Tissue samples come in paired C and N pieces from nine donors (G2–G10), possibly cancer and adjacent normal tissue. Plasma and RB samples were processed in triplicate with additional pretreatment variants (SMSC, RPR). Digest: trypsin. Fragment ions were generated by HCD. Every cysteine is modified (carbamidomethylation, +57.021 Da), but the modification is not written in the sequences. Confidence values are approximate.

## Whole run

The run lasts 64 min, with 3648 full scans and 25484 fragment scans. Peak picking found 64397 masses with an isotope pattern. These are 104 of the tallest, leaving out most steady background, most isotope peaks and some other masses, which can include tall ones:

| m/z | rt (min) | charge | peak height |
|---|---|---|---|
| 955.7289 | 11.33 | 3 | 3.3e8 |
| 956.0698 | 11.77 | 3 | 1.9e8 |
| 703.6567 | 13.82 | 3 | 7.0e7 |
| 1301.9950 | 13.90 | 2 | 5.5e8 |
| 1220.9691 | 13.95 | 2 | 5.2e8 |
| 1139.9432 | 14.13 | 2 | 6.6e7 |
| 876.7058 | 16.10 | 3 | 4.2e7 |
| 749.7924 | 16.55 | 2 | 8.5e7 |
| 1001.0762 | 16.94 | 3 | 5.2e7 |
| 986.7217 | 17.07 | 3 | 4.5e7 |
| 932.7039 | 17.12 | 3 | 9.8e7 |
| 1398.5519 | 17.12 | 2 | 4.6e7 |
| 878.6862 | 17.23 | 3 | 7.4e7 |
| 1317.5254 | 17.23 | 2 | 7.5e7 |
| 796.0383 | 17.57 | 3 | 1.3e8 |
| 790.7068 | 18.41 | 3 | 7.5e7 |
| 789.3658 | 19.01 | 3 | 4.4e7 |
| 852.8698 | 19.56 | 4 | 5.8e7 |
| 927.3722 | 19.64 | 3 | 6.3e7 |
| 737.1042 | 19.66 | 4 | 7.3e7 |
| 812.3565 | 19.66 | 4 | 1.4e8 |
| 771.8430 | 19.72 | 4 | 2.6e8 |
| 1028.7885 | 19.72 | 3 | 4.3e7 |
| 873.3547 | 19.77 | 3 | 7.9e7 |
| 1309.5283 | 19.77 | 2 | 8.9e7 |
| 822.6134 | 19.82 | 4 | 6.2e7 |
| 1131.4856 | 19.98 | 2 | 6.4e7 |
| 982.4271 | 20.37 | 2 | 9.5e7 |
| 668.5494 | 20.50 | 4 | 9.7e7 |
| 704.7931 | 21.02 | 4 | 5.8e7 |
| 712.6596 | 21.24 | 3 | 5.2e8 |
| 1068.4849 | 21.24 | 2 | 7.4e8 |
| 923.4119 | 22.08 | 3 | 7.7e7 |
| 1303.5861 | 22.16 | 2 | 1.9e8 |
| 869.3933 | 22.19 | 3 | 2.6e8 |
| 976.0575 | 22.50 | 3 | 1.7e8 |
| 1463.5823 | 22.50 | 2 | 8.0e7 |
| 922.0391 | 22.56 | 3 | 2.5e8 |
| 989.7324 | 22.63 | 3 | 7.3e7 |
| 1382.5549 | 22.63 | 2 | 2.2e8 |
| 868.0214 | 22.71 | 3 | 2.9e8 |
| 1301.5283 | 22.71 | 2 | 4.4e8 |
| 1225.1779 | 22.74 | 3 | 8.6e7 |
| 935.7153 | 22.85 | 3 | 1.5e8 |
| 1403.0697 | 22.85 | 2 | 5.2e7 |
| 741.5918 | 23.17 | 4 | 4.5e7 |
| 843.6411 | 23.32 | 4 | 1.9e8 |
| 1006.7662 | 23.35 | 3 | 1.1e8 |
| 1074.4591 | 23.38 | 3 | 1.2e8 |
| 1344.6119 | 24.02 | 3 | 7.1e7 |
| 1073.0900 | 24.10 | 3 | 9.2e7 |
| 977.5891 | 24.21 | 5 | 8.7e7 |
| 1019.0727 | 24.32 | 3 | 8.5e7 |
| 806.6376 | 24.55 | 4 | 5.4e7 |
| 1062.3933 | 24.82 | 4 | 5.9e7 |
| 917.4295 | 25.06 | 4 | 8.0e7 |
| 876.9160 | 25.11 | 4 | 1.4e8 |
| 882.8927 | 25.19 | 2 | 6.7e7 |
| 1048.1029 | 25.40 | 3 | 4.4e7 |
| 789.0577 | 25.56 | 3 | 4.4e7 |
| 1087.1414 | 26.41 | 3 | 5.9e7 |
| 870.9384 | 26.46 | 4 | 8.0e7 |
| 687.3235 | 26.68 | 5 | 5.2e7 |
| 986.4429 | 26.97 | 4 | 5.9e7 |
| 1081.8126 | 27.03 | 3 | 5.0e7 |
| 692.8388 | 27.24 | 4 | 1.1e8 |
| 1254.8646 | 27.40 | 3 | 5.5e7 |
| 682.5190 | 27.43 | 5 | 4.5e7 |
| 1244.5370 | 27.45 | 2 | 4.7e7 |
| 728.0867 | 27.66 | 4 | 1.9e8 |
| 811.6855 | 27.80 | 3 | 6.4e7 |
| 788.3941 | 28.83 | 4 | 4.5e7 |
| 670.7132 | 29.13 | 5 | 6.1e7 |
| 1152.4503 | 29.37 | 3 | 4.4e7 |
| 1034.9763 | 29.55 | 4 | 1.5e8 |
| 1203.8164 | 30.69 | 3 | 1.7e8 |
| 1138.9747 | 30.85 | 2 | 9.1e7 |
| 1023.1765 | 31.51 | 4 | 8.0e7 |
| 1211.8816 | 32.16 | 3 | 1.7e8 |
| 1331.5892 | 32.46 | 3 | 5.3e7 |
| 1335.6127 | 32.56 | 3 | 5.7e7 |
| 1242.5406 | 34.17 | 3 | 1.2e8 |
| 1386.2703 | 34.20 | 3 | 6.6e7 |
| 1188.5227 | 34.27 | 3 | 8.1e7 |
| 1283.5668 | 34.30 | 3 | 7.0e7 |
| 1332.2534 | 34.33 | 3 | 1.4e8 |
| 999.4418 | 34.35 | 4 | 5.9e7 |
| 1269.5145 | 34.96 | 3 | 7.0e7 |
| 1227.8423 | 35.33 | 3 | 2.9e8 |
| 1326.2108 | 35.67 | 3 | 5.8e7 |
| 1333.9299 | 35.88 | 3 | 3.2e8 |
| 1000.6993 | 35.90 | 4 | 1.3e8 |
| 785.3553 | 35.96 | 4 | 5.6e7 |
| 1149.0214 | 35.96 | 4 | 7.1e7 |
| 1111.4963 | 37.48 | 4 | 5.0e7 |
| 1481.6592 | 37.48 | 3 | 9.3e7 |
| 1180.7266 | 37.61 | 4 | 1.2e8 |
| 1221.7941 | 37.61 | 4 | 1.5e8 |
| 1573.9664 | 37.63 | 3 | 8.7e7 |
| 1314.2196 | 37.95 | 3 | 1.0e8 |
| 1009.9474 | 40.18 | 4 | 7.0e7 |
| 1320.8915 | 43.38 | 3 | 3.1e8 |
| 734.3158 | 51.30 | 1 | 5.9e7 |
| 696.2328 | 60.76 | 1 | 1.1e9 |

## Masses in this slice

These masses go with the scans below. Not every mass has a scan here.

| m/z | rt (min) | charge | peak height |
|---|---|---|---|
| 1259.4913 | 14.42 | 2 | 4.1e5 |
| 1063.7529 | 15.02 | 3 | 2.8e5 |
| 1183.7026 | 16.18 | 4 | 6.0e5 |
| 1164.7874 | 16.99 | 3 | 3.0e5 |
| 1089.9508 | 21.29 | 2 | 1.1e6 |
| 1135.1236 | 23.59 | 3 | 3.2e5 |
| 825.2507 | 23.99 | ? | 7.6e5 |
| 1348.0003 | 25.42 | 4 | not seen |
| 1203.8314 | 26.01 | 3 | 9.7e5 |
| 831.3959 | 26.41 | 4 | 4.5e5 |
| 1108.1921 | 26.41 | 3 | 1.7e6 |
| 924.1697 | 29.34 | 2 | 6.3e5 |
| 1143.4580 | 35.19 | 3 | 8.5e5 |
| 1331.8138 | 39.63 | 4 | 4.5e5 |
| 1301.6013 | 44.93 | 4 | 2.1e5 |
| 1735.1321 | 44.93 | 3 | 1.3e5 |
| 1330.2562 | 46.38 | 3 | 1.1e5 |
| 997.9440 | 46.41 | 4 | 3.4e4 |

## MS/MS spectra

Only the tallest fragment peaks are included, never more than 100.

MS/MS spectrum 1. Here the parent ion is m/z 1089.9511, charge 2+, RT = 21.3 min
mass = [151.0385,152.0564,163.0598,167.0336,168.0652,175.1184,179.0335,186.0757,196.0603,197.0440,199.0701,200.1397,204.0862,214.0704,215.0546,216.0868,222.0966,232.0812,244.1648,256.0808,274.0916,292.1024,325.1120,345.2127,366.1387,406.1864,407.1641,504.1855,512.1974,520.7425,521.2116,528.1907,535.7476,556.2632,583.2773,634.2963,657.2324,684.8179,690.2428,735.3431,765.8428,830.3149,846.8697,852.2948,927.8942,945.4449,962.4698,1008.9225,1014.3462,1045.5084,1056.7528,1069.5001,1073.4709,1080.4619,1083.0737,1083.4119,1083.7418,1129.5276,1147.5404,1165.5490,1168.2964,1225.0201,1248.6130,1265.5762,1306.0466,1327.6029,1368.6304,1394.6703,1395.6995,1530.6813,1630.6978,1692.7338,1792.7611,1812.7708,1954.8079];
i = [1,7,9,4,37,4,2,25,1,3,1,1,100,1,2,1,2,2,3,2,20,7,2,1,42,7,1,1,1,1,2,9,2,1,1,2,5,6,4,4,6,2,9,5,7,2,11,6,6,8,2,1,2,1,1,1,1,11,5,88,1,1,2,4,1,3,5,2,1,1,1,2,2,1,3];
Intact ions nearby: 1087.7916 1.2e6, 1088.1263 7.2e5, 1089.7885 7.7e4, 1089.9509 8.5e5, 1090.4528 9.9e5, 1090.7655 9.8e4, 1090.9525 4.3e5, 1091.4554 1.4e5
Potential peptides:
1) NITLDCAR with an N-glycan of about 1216 Da, composition not settled (fairly confident, 90%)
Fragment assignments: 168.0652 (HexNAc-2H2O oxonium); 175.1184 (y1); 186.0757 (HexNAc-H2O oxonium); 200.1397 (a2); 204.0862 (HexNAc oxonium); 366.1387 (HexHexNAc oxonium); 406.1864 (y3); 504.1855 (y4-17); 521.2116 (y4); 528.1907 (Hex2HexNAc oxonium); 583.2773 (Y1^2+); 634.2963 (y5); 684.8179 (Y2^2+); 735.3431 (y6); 765.8428 (Y3^2+); 846.8697 (Y4^2+); 927.8942 (Y5^2+); 962.4698 (Y0); 1165.5490 (Y1); 1368.6304 (Y2); 1530.6813 (Y3); 1692.7338 (Y4)

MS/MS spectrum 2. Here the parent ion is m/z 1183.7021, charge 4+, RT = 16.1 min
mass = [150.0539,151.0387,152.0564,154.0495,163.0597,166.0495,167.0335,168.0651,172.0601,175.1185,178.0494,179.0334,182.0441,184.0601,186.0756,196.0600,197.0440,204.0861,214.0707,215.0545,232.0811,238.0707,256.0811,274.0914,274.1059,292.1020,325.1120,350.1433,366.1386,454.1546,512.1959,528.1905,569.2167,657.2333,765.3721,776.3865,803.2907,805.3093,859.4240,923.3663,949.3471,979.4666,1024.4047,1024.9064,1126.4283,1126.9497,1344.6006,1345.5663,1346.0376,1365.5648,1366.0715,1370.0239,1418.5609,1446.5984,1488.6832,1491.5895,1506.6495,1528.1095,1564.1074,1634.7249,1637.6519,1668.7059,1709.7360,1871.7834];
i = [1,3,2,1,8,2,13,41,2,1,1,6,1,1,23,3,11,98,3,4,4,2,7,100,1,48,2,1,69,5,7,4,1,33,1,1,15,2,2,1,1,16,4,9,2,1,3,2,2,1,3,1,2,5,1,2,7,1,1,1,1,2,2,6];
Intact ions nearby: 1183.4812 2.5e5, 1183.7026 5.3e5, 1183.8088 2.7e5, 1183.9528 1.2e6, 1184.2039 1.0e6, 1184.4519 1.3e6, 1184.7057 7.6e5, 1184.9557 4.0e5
Potential peptides: unknown

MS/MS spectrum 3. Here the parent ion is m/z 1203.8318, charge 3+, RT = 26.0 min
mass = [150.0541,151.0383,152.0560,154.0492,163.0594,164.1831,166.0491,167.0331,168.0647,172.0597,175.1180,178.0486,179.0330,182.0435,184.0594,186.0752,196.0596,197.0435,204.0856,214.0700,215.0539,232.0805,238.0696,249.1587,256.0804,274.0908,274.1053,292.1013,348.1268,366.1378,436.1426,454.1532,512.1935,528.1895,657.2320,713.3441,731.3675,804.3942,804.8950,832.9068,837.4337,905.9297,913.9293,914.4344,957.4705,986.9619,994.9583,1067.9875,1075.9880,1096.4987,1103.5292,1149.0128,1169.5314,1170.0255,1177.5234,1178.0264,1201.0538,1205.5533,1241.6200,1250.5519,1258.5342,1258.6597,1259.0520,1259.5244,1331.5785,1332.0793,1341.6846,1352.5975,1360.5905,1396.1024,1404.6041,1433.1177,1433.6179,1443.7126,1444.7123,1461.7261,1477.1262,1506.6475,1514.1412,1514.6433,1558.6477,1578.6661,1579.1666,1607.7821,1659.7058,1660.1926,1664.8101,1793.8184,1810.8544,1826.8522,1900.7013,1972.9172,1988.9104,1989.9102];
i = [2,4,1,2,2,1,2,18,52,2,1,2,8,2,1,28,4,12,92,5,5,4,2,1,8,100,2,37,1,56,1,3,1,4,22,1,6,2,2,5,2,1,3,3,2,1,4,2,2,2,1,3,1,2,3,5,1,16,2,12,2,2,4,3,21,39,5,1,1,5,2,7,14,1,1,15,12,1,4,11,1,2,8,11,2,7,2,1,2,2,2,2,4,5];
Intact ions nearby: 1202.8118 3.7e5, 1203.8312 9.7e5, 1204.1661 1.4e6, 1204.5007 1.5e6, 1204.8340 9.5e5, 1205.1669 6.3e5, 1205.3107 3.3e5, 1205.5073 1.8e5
Potential peptides: none found

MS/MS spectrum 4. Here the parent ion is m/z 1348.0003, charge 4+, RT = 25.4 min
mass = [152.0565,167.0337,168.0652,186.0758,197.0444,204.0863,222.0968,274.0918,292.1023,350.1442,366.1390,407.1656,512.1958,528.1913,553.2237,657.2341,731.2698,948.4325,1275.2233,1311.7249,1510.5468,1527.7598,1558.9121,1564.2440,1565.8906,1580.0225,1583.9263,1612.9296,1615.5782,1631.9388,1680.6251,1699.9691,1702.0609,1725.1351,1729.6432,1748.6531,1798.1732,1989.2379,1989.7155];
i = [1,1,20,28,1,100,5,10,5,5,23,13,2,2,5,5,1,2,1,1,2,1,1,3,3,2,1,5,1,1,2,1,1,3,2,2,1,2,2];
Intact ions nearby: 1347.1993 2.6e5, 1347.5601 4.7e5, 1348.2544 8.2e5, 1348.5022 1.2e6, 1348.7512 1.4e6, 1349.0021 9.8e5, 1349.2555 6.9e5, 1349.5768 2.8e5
Potential peptides: no reliable match

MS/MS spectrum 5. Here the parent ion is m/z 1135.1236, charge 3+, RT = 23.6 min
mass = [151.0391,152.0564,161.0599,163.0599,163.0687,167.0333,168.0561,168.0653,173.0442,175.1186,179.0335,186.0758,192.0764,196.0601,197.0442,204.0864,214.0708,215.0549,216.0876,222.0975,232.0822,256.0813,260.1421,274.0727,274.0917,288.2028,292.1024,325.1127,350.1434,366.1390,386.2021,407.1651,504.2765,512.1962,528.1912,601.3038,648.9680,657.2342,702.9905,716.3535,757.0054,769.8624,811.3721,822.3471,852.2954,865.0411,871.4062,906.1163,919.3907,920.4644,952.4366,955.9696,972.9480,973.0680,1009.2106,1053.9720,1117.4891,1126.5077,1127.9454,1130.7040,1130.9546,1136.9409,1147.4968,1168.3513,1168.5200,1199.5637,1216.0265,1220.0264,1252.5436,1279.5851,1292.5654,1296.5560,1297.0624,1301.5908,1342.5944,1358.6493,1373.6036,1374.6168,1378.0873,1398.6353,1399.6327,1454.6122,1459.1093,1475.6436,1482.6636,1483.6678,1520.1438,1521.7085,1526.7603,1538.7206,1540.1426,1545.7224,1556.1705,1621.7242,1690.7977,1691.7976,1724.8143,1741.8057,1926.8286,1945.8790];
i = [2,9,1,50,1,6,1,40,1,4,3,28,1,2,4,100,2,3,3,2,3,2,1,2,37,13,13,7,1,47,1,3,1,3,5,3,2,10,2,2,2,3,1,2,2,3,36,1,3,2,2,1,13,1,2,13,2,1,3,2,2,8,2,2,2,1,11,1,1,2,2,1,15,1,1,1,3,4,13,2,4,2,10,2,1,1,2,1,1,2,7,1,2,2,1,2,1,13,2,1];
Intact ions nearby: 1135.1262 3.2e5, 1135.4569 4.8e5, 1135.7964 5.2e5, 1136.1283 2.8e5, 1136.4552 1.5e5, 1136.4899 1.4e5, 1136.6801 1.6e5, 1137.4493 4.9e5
Potential peptides:
1) KMSVCTDNVTDLR, glycosylated (about 1865 Da of glycan, composition uncertain) (fairly confident, 90%)
Fragment assignments: 168.0653 (HexNAc-2H2O oxonium); 175.1186 (y1); 186.0758 (HexNAc-H2O oxonium); 204.0864 (HexNAc oxonium); 260.1421 (b2); 288.2028 (y2); 366.1390 (HexHexNAc oxonium); 386.2021 (y3-17); 504.2765 (y4); 528.1912 (Hex2HexNAc oxonium); 648.9680 (Y2^3+); 702.9905 (Y3^3+); 757.0054 (Y4^3+); 769.8624 (Y0^2+); 822.3471 (b7); 871.4062 (Y1^2+); 972.9480 (Y2^2+); 1053.9720 (Y3^2+); 1216.0265 (Y5^2+); 1279.5851 (y11); 1538.7206 (Y0); 1741.8057 (Y1)

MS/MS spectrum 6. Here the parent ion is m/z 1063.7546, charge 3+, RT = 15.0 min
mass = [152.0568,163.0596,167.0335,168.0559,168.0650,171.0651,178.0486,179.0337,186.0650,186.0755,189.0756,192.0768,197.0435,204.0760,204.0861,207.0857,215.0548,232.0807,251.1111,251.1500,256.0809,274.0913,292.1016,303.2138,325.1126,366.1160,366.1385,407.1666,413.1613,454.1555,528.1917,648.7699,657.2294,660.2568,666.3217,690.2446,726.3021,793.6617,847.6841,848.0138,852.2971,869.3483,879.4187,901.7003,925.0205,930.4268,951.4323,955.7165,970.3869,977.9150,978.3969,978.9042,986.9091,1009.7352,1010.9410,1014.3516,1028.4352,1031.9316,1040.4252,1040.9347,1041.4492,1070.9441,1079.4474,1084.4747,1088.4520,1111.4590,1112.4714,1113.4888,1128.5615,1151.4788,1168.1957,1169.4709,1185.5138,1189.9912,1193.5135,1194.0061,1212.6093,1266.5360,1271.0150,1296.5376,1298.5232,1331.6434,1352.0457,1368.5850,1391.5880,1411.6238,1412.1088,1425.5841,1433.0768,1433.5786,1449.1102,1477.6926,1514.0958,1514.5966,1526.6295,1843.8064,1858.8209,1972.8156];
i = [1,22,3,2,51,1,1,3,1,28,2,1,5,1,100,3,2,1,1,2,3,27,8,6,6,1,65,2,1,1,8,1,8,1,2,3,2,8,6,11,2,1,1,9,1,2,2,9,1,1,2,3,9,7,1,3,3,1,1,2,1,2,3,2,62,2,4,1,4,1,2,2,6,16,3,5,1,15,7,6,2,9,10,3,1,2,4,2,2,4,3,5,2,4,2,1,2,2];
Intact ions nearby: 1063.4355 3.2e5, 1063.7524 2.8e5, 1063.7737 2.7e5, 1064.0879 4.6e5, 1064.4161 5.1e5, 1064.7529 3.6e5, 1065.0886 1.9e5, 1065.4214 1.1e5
Potential peptides:
1) FANNTEGQCGTCTNDRK carrying about 1216 Da of N-glycan of unsettled composition (fairly confident, 90%)
Fragment assignments: 168.0650 (HexNAc-2H2O oxonium); 186.0755 (HexNAc-H2O oxonium); 204.0861 (HexNAc oxonium); 303.2138 (y2); 366.1385 (HexHexNAc oxonium); 528.1917 (Hex2HexNAc oxonium); 648.7699 (y11^2+); 660.2568 (b6-17); 793.6617 (Y2^3+); 847.6841 (Y3^3+); 848.0138 (Y3^3+ iso1); 869.3483 (y15-17^2+); 901.7003 (Y4^3+); 951.4323 (y8); 955.7165 (Y5^3+); 986.9091 (Y0^2+); 1088.4520 (Y1^2+); 1111.4590 (y9); 1189.9912 (Y2^2+); 1271.0150 (Y3^2+); 1296.5376 (y11); 1352.0457 (Y4^2+); 1425.5841 (y12); 1433.0768 (Y5^2+); 1433.5786 (Y5^2+ iso1); 1526.6295 (y13); 1972.8156 (Y0)

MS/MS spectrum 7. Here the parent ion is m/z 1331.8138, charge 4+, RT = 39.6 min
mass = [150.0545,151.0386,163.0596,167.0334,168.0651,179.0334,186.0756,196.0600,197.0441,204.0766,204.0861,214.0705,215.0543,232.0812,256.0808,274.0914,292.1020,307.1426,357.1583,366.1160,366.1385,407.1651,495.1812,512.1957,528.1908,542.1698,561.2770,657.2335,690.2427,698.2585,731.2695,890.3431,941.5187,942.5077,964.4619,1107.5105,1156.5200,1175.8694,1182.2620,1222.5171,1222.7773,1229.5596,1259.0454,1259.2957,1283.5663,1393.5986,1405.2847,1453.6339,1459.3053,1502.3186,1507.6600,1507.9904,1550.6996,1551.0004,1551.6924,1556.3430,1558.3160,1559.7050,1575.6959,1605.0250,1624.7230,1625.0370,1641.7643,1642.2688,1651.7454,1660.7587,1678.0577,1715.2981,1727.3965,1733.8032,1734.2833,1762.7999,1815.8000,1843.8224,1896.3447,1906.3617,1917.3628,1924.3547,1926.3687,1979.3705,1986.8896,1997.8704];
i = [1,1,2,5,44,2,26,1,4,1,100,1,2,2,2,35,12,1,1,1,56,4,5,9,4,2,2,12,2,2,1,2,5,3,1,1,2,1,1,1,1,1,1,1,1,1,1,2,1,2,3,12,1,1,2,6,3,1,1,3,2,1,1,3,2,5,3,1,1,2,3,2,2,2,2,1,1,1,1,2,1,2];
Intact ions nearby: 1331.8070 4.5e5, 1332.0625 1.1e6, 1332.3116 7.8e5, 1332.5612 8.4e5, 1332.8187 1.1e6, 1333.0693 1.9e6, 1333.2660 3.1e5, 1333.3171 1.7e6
Potential peptides: no peptide assigned

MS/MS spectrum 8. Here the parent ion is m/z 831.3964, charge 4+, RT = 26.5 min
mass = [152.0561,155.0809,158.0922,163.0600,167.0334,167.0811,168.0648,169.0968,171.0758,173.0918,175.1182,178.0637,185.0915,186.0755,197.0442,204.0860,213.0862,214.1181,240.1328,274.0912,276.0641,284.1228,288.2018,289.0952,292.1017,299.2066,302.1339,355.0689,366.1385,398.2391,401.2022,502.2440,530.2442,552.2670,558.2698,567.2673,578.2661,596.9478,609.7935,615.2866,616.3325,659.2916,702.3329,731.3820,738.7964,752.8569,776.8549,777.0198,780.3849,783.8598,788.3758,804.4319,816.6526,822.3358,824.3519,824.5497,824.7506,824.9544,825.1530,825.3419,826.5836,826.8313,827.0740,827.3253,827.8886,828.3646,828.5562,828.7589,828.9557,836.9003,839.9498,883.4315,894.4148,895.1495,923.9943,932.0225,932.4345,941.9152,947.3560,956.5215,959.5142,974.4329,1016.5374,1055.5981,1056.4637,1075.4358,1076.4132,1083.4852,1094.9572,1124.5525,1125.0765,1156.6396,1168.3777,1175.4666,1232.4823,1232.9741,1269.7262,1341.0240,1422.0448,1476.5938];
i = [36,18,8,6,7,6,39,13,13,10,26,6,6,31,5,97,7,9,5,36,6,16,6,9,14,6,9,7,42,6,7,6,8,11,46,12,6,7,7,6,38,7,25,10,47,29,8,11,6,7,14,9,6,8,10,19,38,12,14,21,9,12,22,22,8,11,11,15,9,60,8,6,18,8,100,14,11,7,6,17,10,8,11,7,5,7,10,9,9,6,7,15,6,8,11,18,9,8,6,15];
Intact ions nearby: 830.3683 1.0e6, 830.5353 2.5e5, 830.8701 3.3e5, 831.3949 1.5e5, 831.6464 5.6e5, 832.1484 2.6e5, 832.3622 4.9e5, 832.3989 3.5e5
Potential peptides:
1) ATEVEECQQSENAPAAGSGHLTVGQQQQVLR (confident, 99%)
Fragment assignments: 155.0809 (b2-18); 158.0922 (y1-17); 173.0918 (b2); 175.1182 (y1); 240.1328 (internal APA); 284.1228 (b3-18); 288.2018 (y2); 302.1339 (b3); 401.2022 (b4); 530.2442 (b5); 616.3325 (y18^3+); 659.2916 (b6); 788.3758 (y29^4+); 804.4319 (y15^2+); 839.9498 (y16^2+); 923.9943 (y18^2+); 956.5215 (y8); 959.5142 (y19^2+); 1016.5374 (y20^2+); 1055.5981 (y9); 1075.4358 (b9); 1156.6396 (y10); 1269.7262 (y11); 1476.5938 (b13)

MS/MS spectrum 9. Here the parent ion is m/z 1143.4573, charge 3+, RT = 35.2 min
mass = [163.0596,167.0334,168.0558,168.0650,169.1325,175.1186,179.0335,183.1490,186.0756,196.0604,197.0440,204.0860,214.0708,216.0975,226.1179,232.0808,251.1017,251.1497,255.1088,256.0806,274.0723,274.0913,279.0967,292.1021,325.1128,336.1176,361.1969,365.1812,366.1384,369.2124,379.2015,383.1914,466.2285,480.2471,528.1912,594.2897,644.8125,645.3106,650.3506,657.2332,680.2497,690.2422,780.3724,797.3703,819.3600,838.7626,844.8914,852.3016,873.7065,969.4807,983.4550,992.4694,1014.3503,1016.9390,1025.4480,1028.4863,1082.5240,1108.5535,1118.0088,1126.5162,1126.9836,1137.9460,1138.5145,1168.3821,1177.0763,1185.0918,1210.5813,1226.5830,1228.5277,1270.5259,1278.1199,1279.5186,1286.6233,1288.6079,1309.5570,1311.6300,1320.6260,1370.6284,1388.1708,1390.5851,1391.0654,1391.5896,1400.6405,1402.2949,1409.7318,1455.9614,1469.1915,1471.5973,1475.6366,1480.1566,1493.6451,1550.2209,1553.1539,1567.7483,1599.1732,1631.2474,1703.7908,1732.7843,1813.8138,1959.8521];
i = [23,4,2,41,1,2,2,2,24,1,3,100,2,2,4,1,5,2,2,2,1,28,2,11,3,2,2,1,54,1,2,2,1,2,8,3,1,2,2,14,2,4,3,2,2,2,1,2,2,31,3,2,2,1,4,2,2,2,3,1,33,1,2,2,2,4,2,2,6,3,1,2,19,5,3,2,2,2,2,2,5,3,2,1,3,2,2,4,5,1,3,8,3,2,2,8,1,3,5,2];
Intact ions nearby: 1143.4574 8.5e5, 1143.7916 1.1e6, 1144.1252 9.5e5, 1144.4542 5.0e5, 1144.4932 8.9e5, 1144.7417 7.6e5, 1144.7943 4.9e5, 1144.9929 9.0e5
Potential peptides:
1) DYGSQEDFTQVWNTTMK, glycosylated (about 1378 Da of glycan, composition uncertain) (fairly confident, 90%)
Fragment assignments: 168.0650 (HexNAc-2H2O oxonium); 186.0756 (HexNAc-H2O oxonium); 204.0860 (HexNAc oxonium); 216.0975 (internal SQ); 251.1017 (a2); 279.0967 (b2); 336.1176 (b3); 366.1384 (HexHexNAc oxonium); 379.2015 (y3); 480.2471 (y4); 528.1912 (Hex2HexNAc oxonium); 594.2897 (y5); 680.2497 (b6); 780.3724 (y6); 819.3600 (Y2^3+); 1025.4480 (Y0^2+); 1108.5535 (y9); 1126.9836 (Y1^2+); 1228.5277 (Y2^2+); 1270.5259 (b11); 1309.5570 (Y3^2+); 1370.6284 (y11); 1390.5851 (Y4^2+); 1471.5973 (Y5^2+)

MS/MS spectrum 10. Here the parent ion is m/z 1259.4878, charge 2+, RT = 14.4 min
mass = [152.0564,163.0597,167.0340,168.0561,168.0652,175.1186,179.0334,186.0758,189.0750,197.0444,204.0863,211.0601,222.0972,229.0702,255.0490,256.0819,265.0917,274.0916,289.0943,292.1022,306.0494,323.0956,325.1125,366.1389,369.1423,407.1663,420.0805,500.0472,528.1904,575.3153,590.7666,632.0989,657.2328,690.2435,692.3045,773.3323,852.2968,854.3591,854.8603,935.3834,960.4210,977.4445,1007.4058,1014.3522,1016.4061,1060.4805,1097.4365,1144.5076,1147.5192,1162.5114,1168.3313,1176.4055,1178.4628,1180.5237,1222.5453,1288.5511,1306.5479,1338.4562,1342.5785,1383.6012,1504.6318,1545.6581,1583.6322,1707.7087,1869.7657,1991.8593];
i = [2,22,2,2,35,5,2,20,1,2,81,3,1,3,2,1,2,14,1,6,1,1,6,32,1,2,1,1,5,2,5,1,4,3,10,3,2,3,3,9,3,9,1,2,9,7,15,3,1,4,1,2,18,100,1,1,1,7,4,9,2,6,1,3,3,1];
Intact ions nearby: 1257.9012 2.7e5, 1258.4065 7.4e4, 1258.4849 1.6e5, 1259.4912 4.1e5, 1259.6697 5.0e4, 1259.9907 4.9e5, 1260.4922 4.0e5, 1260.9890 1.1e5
Potential peptides:
1) CGANGTIER, glycosylated (about 1541 Da of glycan, composition uncertain) (fairly confident, 90%)
Fragment assignments: 168.0652 (HexNAc-2H2O oxonium); 175.1186 (y1); 186.0758 (HexNAc-H2O oxonium); 204.0863 (HexNAc oxonium); 289.0943 (b3); 366.1389 (HexHexNAc oxonium); 528.1904 (Hex2HexNAc oxonium); 575.3153 (y5); 590.7666 (Y1^2+); 692.3045 (Y2^2+); 773.3323 (Y3^2+); 854.3591 (Y4^2+); 854.8603 (Y4^2+ iso1); 935.3834 (Y5^2+); 977.4445 (Y0); 1180.5237 (Y1); 1383.6012 (Y2); 1545.6581 (Y3); 1707.7087 (Y4); 1869.7657 (Y5)

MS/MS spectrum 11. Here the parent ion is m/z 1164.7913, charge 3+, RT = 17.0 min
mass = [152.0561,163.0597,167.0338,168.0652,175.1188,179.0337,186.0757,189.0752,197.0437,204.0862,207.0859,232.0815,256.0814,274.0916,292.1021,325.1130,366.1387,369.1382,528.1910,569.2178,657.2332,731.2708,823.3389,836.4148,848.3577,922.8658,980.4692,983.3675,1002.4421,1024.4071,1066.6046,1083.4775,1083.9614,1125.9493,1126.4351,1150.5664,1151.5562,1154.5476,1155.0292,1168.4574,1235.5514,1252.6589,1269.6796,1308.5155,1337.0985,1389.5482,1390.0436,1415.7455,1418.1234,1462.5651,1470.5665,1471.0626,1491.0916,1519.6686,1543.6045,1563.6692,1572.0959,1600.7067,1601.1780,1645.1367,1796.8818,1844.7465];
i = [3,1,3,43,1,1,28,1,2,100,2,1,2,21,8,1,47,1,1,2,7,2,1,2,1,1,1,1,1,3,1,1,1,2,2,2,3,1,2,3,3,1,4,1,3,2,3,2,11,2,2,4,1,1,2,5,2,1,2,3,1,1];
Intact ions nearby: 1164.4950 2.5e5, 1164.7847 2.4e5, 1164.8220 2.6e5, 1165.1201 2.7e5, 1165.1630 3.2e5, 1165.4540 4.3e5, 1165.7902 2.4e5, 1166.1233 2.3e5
Potential peptides:
1) FANNTEGQCGTCTNDR plus an N-glycan near 1648 Da; its composition is open (fairly confident, 90%)
Fragment assignments: 168.0652 (HexNAc-2H2O oxonium); 175.1188 (y1); 186.0757 (HexNAc-H2O oxonium); 204.0862 (HexNAc oxonium); 366.1387 (HexHexNAc oxonium); 528.1910 (Hex2HexNAc oxonium); 823.3389 (y7); 922.8658 (Y0^2+); 983.3675 (y8); 1024.4071 (Y1^2+); 1125.9493 (Y2^2+); 1168.4574 (y10); 1844.7465 (Y0)

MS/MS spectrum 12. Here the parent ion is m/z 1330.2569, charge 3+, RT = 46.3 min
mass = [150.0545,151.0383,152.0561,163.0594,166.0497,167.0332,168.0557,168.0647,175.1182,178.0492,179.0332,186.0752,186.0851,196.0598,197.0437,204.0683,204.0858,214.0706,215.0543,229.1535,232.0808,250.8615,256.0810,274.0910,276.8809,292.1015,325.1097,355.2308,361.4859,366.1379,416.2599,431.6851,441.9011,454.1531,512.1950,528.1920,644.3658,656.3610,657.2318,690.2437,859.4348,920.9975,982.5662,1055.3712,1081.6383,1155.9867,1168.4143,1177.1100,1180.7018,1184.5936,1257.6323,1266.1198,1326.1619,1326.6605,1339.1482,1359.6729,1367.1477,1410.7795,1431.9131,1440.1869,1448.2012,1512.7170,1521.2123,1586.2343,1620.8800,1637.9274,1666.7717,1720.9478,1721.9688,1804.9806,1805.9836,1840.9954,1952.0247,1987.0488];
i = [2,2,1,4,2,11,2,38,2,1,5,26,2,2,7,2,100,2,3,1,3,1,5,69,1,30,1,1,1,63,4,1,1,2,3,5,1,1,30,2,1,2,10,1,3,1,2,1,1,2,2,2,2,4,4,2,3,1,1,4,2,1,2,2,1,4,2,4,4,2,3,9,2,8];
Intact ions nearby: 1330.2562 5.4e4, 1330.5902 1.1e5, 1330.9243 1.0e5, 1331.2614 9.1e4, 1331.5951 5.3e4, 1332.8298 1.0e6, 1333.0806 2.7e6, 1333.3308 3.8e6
Potential peptides:
1) N[Glycan:HexNAc4Hex5Fuc1NeuAc2]LTEVVPQLLDQLR (fairly confident, 90%)
Fragment assignments: 168.0647 (HexNAc-2H2O oxonium); 175.1182 (y1); 186.0752 (HexNAc-H2O oxonium); 204.0858 (HexNAc oxonium); 274.0910 (NeuAc-H2O oxonium); 292.1015 (NeuAc oxonium); 355.2308 (internal QLL); 366.1379 (HexHexNAc oxonium); 416.2599 (y3); 512.1950 (HexHexNAcFuc oxonium); 528.1920 (Hex2HexNAc oxonium); 644.3658 (y5); 656.3610 (b6); 657.2318 (HexHexNAcNeuAc oxonium); 920.9975 (Y1^2+); 982.5662 (y8); 1081.6383 (y9); 1180.7018 (y10); 1184.5936 (Y4^2+); 1410.7795 (y12); 1637.9274 (Y0); 1840.9954 (Y1); 1987.0488 (Y1+Fuc)

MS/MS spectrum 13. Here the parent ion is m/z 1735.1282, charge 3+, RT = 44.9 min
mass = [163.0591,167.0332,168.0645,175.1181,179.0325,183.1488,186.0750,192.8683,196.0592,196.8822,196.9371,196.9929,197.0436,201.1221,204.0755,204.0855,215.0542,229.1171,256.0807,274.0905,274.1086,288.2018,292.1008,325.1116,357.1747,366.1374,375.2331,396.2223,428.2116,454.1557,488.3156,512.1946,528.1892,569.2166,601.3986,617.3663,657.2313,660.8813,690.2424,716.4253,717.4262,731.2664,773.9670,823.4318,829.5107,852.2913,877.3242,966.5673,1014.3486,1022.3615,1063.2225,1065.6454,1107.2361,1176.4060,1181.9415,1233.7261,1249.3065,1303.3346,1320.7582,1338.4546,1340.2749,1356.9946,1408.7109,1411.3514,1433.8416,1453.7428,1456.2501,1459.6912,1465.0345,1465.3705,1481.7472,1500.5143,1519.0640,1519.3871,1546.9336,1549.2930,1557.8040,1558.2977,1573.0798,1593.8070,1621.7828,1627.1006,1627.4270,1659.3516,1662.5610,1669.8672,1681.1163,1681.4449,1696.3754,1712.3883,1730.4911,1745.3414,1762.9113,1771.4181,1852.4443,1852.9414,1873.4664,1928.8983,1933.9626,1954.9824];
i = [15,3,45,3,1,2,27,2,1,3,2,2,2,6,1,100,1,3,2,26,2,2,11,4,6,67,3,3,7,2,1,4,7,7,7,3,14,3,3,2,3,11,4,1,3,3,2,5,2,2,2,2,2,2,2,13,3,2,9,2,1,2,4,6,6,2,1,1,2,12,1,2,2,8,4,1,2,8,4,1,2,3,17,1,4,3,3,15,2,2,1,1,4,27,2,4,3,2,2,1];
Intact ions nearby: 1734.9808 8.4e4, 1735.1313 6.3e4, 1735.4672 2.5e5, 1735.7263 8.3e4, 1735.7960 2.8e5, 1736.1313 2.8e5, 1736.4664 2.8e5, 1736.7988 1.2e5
Potential peptides:
1) DLQAPLGQSFSCSNSSIILSPAVHLDLLSLR plus an N-glycan near 1865 Da; its composition is open (fairly confident, 90%)
Fragment assignments: 168.0645 (HexNAc-2H2O oxonium); 175.1181 (y1); 186.0750 (HexNAc-H2O oxonium); 201.1221 (a2); 204.0855 (HexNAc oxonium); 229.1171 (b2); 288.2018 (y2); 357.1747 (b3); 366.1374 (HexHexNAc oxonium); 375.2331 (y3); 396.2223 (internal PLGQ); 428.2116 (b4); 488.3156 (y4); 528.1892 (Hex2HexNAc oxonium); 601.3986 (y5); 617.3663 (y11^2+); 660.8813 (y12^2+); 716.4253 (y6); 717.4262 (y13^2+); 773.9670 (y14^2+); 823.4318 (b8); 829.5107 (y7); 966.5673 (y8); 1065.6454 (y9); 1233.7261 (y11); 1320.7582 (y12); 1356.9946 (Y4^3+); 1433.8416 (y13); 1546.9336 (y14); 1669.8672 (Y0^2+); 1771.4181 (Y1^2+)

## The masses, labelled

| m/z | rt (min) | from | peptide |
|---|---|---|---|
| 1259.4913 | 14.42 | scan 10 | CGANGTIER, glycosylated (about 1541 Da of glycan, composition uncertain) |
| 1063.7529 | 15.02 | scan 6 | FANNTEGQCGTCTNDRK, glycosylated (about 1216 Da of glycan, composition uncertain) |
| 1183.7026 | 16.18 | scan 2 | not assigned |
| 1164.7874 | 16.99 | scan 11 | FANNTEGQCGTCTNDR, glycosylated (about 1648 Da of glycan, composition uncertain) |
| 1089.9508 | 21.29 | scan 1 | NITLDCAR, glycosylated (about 1216 Da of glycan, composition uncertain) |
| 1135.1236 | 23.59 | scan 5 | KMSVCTDNVTDLR, glycosylated (about 1865 Da of glycan, composition uncertain) |
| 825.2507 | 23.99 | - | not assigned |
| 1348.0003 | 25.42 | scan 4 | not assigned |
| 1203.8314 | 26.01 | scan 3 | not assigned |
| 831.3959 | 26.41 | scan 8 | ATEVEECQQSENAPAAGSGHLTVGQQQQVLR |
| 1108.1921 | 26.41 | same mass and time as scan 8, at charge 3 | ATEVEECQQSENAPAAGSGHLTVGQQQQVLR |
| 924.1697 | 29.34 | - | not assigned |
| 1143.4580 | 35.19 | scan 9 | DYGSQEDFTQVWNTTMK, glycosylated (about 1378 Da of glycan, composition uncertain) |
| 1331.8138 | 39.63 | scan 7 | not assigned |
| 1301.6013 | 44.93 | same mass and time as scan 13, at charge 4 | DLQAPLGQSFSCSNSSIILSPAVHLDLLSLR with an N-glycan of about 1865 Da, composition not settled |
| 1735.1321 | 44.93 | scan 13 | DLQAPLGQSFSCSNSSIILSPAVHLDLLSLR plus an N-glycan near 1865 Da; its composition is open |
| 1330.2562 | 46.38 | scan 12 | N[Glycan:HexNAc4Hex5Fuc1NeuAc2]LTEVVPQLLDQLR |
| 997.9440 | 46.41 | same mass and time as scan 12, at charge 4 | N[Glycan:HexNAc4Hex5Fuc1NeuAc2]LTEVVPQLLDQLR |